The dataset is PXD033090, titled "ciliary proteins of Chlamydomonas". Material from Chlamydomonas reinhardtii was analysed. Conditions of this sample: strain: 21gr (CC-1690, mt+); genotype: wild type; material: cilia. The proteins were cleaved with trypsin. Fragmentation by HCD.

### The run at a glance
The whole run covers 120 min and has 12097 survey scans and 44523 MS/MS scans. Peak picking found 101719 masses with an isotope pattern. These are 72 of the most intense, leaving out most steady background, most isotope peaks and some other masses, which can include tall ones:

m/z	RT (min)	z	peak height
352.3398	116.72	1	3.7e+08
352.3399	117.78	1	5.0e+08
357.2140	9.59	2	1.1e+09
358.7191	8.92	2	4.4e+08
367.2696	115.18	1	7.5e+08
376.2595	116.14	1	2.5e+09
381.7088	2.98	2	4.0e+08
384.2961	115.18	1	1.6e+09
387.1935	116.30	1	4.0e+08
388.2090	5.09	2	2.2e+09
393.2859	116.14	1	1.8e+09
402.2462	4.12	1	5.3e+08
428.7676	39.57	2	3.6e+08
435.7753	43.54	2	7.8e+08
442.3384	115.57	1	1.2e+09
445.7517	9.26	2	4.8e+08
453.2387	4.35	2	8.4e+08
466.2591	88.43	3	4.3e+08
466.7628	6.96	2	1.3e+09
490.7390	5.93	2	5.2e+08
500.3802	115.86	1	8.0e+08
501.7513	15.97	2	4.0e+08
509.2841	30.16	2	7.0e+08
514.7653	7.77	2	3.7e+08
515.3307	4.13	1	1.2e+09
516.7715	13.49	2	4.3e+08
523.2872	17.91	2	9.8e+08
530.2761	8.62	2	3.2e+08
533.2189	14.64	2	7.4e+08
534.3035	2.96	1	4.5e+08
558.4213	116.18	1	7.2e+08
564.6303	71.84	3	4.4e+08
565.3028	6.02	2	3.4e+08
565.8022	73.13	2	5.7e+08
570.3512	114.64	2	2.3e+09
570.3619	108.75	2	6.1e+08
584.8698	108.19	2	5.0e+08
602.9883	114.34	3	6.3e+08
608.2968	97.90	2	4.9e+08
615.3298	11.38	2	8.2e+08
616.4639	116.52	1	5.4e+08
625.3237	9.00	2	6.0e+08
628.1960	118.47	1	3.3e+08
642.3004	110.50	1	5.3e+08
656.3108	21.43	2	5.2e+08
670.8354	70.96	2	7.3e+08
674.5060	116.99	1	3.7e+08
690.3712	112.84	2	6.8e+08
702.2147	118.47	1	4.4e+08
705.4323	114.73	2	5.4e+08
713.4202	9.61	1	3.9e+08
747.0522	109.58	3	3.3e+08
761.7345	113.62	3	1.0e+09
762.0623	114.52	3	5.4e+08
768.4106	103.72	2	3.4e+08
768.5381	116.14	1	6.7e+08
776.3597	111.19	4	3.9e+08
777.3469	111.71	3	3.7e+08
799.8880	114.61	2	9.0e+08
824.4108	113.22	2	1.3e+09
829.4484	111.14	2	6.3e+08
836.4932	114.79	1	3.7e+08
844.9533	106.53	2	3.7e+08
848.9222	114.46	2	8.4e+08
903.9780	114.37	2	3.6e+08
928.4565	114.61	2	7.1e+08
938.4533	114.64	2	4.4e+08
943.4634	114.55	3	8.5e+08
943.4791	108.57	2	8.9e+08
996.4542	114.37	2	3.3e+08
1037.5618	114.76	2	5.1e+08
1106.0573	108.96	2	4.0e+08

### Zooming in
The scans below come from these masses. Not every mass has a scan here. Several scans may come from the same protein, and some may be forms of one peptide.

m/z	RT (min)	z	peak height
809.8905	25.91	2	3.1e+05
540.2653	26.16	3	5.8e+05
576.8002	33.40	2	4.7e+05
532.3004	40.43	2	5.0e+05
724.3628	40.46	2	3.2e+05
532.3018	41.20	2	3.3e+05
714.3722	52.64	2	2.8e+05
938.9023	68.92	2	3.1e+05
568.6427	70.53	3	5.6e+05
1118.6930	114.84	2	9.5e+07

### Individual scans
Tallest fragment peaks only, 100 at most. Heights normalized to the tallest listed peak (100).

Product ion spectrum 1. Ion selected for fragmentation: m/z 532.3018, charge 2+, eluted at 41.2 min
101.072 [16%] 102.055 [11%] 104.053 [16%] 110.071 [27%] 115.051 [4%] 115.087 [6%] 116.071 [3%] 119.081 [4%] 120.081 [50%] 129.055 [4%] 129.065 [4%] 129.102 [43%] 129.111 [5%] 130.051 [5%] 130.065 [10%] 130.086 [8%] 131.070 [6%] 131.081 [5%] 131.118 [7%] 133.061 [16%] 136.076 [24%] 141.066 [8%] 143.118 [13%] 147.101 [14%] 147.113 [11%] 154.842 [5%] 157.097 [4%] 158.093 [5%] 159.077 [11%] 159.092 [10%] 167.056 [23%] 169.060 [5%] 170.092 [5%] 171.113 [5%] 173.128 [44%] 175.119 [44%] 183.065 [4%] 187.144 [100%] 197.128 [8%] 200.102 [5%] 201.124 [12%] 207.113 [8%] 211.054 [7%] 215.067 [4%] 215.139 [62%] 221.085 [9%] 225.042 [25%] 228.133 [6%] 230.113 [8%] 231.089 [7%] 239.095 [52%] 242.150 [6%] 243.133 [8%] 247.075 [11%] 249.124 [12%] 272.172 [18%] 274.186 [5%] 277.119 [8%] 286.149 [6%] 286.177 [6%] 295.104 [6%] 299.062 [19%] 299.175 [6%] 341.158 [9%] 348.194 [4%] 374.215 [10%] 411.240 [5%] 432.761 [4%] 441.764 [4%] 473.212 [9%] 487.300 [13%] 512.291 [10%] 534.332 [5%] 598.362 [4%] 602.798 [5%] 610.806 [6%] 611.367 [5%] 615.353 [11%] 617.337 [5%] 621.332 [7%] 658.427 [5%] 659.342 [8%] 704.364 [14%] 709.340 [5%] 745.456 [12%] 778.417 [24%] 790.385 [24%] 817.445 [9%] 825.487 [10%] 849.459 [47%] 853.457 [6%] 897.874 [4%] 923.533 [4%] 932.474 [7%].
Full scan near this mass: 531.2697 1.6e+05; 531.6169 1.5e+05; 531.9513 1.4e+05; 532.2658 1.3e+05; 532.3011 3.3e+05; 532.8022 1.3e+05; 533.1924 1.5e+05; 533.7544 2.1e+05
What it could be:
* TLAYQLAQR (99%)
Peaks accounted for: 187.144 -> a2; 215.139 -> b2; 849.459 -> y7; 175.119 -> y1; 778.417 -> y6; 136.076 -> imm Y; 101.072 -> imm Q; 487.300 -> y4; 615.353 -> y5; 374.215 -> y3; 197.128 -> b2-H2O; 286.149 -> y2-NH3; 286.177 -> b3; 158.093 -> y1-NH3; 348.194 -> internal LAY

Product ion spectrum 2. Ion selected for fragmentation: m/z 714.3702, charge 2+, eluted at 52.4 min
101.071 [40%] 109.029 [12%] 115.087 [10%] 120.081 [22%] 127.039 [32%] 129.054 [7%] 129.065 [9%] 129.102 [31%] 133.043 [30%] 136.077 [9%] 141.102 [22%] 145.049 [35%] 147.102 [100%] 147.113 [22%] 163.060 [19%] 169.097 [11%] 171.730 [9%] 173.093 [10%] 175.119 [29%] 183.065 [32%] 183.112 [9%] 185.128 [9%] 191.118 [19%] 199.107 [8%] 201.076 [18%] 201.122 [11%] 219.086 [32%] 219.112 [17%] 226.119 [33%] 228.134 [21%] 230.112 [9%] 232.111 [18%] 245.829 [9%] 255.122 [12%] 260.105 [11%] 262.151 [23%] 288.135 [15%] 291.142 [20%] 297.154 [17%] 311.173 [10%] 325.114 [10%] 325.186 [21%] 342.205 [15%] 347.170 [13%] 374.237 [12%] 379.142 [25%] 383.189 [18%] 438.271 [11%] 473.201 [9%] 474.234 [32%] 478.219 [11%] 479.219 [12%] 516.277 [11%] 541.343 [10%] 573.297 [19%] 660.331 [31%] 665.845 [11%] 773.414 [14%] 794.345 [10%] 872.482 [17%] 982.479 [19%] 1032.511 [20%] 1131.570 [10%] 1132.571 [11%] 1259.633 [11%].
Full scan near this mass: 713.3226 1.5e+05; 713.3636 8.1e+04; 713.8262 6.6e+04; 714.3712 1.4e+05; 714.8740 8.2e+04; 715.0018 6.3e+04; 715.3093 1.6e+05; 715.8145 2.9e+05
What it could be:
* APQVC[Carbamidomethyl]VLSGPAGSGK (99%)
Peaks accounted for: 101.071 -> imm Q; 660.331 -> y8; 129.102 -> y1-H2O; 133.043 -> imm C(cam); 147.113 -> y1; 141.102 -> a2; 1032.511 -> y11; 573.297 -> y7; 872.482 -> y10; 297.154 -> b3; 773.414 -> y9; 516.277 -> y6; 1259.633 -> y13; 1132.571 -> y12 isotope; 169.097 -> b2; 1131.570 -> y12

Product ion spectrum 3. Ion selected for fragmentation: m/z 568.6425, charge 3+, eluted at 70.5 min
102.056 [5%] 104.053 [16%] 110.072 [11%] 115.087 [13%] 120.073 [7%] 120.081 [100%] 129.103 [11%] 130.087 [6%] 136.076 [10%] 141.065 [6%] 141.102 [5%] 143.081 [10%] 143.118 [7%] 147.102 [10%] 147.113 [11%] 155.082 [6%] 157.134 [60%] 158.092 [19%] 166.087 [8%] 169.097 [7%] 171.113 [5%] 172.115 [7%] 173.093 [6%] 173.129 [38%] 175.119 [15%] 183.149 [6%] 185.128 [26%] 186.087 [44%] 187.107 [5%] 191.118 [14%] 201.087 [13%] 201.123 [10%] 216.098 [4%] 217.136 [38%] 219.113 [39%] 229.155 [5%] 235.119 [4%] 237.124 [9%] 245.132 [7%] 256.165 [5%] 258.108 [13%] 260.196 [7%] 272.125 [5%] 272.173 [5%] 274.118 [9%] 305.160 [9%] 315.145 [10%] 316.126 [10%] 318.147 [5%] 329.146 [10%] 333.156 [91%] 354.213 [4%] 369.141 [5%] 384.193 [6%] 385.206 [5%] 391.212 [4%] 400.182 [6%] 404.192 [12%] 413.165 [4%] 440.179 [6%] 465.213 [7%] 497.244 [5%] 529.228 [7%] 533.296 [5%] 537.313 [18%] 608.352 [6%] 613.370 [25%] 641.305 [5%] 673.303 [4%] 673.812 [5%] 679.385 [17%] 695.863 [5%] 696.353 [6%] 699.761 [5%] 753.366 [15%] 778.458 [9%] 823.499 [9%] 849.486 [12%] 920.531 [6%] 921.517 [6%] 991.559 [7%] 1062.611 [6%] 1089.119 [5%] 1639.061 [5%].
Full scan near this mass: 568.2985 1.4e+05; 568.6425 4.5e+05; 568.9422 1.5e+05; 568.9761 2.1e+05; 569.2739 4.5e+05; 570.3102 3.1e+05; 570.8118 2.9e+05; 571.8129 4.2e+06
What it could be:
* AIAEADAAAAAVAAPHGVK (99%)
Peaks accounted for: 157.134 -> a2; 185.128 -> b2; 537.313 -> y5; 679.385 -> y7; 849.486 -> y9; 129.103 -> y1-H2O; 110.072 -> imm H; 147.113 -> y1; 778.458 -> y8; 991.559 -> y11; 920.531 -> y10; 608.352 -> y6; 1062.611 -> y12; 130.087 -> y1-NH3; 229.155 -> y2-NH3; 102.056 -> imm E; 256.165 -> b3; 385.206 -> b4

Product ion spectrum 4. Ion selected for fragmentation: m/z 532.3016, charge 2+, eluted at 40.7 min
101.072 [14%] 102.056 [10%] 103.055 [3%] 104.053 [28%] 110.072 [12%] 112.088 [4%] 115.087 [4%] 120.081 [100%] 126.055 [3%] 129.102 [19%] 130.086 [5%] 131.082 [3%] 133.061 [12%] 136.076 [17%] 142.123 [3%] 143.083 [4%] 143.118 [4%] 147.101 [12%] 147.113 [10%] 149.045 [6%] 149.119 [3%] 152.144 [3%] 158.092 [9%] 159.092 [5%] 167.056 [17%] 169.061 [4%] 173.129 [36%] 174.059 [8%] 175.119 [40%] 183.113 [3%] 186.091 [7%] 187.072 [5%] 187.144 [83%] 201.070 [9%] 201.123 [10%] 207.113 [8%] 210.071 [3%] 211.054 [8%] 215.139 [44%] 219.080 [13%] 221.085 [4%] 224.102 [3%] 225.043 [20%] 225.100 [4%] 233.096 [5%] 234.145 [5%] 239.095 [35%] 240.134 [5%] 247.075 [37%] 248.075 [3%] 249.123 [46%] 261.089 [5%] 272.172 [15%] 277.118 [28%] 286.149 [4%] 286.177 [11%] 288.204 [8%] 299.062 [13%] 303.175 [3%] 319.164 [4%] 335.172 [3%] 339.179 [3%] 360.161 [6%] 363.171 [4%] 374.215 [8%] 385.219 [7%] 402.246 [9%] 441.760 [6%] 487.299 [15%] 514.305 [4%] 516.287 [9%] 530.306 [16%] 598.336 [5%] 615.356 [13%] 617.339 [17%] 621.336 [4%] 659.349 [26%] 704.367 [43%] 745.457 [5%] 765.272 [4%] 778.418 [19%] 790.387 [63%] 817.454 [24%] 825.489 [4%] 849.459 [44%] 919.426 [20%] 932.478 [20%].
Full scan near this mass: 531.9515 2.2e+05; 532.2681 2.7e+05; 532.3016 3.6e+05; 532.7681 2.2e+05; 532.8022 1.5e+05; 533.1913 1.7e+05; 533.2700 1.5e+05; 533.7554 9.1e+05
Same precursor as scan 1. The peaks in common include scan 1's b2, b3, y1, y3, y4, y5, y6 and y7.
What it could be:
* TLAYQLAQR (99%)
Peaks accounted for: 187.144 -> a2; 215.139 -> b2; 849.459 -> y7; 175.119 -> y1; 778.418 -> y6; 136.076 -> imm Y; 487.299 -> y4; 101.072 -> imm Q; 615.356 -> y5; 286.177 -> b3; 158.092 -> y1-NH3; 374.215 -> y3; 598.336 -> y5-NH3; 286.149 -> y2-NH3; 112.088 -> imm R-NH3; 303.175 -> y2
Further peaks fit a co-eluting peptide: MDLSTNNLR (2+, m/z 532.27): 247.075 -> b2; 288.204 -> y2; 360.161 -> b3; 402.246 -> y3; 516.287 -> y4; 617.339 -> y5; 704.367 -> y6; 817.454 -> y7; 932.478 -> y8

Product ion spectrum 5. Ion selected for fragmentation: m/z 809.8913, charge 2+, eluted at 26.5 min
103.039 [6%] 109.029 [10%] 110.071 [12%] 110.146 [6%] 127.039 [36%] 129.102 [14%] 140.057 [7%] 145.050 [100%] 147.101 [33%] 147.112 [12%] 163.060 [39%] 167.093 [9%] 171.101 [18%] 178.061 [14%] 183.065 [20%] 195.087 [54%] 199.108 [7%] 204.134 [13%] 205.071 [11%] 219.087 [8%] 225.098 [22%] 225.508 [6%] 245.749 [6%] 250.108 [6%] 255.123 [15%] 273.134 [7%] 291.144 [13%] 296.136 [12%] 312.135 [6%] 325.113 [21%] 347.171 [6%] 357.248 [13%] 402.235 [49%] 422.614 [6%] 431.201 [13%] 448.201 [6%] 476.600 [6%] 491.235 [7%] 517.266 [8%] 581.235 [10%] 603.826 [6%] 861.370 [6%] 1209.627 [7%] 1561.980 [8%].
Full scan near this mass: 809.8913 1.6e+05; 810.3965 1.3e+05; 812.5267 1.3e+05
What it could be:
* GHTGGVTTVEYDPTGK (90%)
Peaks accounted for: 195.087 -> b2; 402.235 -> y4; 129.102 -> y1-H2O; 204.134 -> y2; 296.136 -> b3; 110.071 -> imm H; 147.112 -> y1; 167.093 -> a2; 517.266 -> y5; 491.235 -> b6-H2O; 347.171 -> b8-H2O++

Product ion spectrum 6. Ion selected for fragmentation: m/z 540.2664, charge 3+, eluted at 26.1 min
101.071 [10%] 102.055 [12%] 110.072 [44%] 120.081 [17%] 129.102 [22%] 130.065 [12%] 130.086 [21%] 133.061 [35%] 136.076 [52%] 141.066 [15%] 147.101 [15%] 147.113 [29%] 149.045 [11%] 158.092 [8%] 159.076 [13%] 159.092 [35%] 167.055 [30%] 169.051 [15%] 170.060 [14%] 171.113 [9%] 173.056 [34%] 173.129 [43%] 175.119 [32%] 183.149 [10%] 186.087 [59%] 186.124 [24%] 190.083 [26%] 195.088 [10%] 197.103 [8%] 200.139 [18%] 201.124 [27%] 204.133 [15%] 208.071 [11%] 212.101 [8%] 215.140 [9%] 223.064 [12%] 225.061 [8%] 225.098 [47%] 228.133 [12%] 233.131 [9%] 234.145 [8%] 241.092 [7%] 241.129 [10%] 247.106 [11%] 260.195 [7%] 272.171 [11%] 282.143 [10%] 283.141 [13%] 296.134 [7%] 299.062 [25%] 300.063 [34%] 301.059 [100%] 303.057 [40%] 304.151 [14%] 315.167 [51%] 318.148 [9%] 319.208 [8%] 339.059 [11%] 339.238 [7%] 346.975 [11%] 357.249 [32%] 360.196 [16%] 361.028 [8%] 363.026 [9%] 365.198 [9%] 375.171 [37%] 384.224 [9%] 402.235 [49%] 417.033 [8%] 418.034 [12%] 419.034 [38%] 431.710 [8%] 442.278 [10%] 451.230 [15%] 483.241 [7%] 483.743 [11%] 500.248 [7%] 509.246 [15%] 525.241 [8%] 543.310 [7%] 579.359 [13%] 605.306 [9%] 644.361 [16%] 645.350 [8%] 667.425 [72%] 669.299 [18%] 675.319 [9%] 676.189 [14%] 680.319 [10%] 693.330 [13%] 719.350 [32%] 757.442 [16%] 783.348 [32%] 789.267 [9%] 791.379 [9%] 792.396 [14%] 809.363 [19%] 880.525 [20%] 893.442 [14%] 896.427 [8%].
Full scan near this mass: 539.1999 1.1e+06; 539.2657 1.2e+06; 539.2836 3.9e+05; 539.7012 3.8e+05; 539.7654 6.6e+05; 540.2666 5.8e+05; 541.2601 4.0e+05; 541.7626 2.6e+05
Same neutral mass as scan 5, at another charge and at about the same time. The peaks in common include scan 5's b2, b3, y1, y2 and y4.
What it could be:
* GHTGGVTTVEYDPTGK (90%)
Peaks accounted for: 136.076 -> imm Y; 402.235 -> y4; 110.072 -> imm H; 147.113 -> y1; 186.124 -> y2-H2O; 129.102 -> y1-H2O; 130.086 -> y1-NH3; 809.363 -> y7; 509.246 -> b6; 204.133 -> y2; 792.396 -> b9-H2O; 693.330 -> b8-H2O; 102.055 -> imm E; 680.319 -> y6; 195.088 -> b2; 384.224 -> y4-H2O; 605.306 -> y11++; 296.134 -> b3
Further peaks fit a co-eluting peptide: SHSVSHNIITGEPIK (3+, m/z 540.29): 225.098 -> b2; 260.195 -> y2; 357.249 -> y3; 543.310 -> y5; 644.361 -> y6; 757.442 -> y7

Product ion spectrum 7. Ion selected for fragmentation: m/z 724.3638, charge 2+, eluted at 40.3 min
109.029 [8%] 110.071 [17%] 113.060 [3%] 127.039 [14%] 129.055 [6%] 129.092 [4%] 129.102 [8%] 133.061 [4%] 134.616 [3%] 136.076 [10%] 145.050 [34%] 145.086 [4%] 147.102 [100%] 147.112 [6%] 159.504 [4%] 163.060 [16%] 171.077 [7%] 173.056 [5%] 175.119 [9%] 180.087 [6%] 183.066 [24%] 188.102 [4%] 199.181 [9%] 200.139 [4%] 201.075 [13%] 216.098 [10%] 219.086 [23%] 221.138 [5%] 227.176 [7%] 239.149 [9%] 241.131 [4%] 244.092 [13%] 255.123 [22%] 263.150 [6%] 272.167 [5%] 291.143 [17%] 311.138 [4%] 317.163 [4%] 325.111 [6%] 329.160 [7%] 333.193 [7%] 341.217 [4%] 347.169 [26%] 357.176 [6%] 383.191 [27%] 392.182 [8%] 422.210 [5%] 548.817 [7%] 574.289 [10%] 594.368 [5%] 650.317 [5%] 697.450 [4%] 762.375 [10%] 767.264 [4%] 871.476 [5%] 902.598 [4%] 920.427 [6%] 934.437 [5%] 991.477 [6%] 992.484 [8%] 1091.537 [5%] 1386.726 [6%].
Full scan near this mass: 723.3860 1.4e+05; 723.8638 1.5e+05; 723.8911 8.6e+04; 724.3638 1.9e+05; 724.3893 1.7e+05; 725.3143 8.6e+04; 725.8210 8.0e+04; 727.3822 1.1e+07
What it could be:
* DGALVASAASDNTVR via the M+1 peak (85%)
Peaks accounted for: 244.092 -> b3; 762.375 -> y7; 216.098 -> a3; 175.119 -> y1; 992.484 -> y10 isotope; 920.427 -> y9; 357.176 -> b4; 991.477 -> y10; 173.056 -> b2

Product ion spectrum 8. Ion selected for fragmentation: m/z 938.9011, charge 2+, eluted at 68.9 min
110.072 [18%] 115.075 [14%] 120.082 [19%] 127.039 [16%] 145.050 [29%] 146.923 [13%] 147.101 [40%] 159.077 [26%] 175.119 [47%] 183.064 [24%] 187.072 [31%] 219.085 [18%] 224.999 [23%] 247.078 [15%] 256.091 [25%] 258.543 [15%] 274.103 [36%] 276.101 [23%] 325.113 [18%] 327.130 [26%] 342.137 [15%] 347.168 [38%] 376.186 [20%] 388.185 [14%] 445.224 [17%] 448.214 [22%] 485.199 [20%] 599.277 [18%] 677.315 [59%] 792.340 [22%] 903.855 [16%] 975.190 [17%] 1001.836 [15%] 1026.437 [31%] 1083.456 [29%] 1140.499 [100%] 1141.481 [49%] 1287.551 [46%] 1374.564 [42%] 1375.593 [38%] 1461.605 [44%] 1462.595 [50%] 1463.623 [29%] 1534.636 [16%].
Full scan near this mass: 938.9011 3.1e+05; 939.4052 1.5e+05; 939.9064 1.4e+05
What it could be:
* GESAASSFGGSFDSAATGDR (99%)
Peaks accounted for: 1140.499 -> y12; 677.315 -> y7; 175.119 -> y1; 1287.551 -> y13; 1461.605 -> y15; 347.168 -> y3; 274.103 -> b3; 187.072 -> b2; 1026.437 -> y10; 1083.456 -> y11; 327.130 -> b4-H2O; 159.077 -> a2; 256.091 -> b3-H2O; 792.340 -> y8; 448.214 -> y4; 485.199 -> b6-H2O; 120.082 -> imm F

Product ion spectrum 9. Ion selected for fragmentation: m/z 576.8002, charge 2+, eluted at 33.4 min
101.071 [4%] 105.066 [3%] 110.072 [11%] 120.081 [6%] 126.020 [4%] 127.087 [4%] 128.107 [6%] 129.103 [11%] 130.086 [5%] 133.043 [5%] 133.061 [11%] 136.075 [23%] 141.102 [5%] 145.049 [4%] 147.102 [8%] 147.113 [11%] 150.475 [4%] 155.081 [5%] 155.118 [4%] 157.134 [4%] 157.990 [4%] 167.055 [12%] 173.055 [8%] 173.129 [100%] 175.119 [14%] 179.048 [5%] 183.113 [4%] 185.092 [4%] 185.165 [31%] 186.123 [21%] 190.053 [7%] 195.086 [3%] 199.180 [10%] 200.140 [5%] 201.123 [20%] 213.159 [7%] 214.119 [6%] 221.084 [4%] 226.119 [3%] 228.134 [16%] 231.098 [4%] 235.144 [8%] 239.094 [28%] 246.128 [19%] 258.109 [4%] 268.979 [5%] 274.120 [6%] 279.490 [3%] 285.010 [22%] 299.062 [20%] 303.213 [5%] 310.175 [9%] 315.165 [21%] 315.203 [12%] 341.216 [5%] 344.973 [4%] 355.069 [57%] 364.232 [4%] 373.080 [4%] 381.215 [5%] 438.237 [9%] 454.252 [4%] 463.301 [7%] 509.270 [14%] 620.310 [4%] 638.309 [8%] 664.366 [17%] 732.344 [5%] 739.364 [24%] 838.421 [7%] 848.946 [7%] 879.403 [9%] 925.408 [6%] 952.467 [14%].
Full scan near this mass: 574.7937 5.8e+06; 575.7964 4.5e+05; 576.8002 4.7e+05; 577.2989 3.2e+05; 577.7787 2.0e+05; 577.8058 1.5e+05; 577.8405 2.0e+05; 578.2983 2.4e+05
What it could be:
* SINVTEAGAYK (99%)
Peaks accounted for: 173.129 -> a2; 739.364 -> y7; 136.075 -> imm Y; 315.165 -> b3; 201.123 -> b2; 509.270 -> y5; 952.467 -> y9; 129.103 -> y1-H2O; 147.113 -> y1; 310.175 -> y2; 438.237 -> y4; 638.309 -> y6; 838.421 -> y8; 381.215 -> y3; 130.086 -> y1-NH3; 620.310 -> y6-H2O; 258.109 -> internal EAG; 183.113 -> b2-H2O

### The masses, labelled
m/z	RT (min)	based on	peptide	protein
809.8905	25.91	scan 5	GHTGGVTTVEYDPTGK	Nephrocystin 3-like N-terminal domain-containing protein (A0A2K3D2H6)
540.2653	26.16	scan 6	GHTGGVTTVEYDPTGK	Nephrocystin 3-like N-terminal domain-containing protein (A0A2K3D2H6)
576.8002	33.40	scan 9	SINVTEAGAYK	Nephrocystin 3-like N-terminal domain-containing protein (A0A2K3D2H6)
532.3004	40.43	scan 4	TLAYQLAQR	Nephrocystin 3-like N-terminal domain-containing protein (A0A2K3D2H6)
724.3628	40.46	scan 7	DGALVASAASDNTVR via the M+1 peak	Nephrocystin 3-like N-terminal domain-containing protein (A0A2K3D2H6)
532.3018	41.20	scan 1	TLAYQLAQR	Nephrocystin 3-like N-terminal domain-containing protein (A0A2K3D2H6)
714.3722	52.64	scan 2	APQVC[Carbamidomethyl]VLSGPAGSGK	Nephrocystin 3-like N-terminal domain-containing protein (A0A2K3D2H6)
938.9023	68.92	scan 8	GESAASSFGGSFDSAATGDR	Nephrocystin 3-like N-terminal domain-containing protein (A0A2K3D2H6)
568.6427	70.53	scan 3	AIAEADAAAAAVAAPHGVK	Nephrocystin 3-like N-terminal domain-containing protein (A0A2K3D2H6)
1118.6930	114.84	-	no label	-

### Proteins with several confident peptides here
- Scans 1, 2, 3, 4, 5, 6, 7, 8 and 9: 7 peptides of Nephrocystin 3-like N-terminal domain-containing protein (CHLRE_12g512750v5, A0A2K3D2H6). These scans cover residues 399-418, 658-668, 735-749, 780-798, 890-898, 1603-1617 and 1804-1819 of its 2079 residues.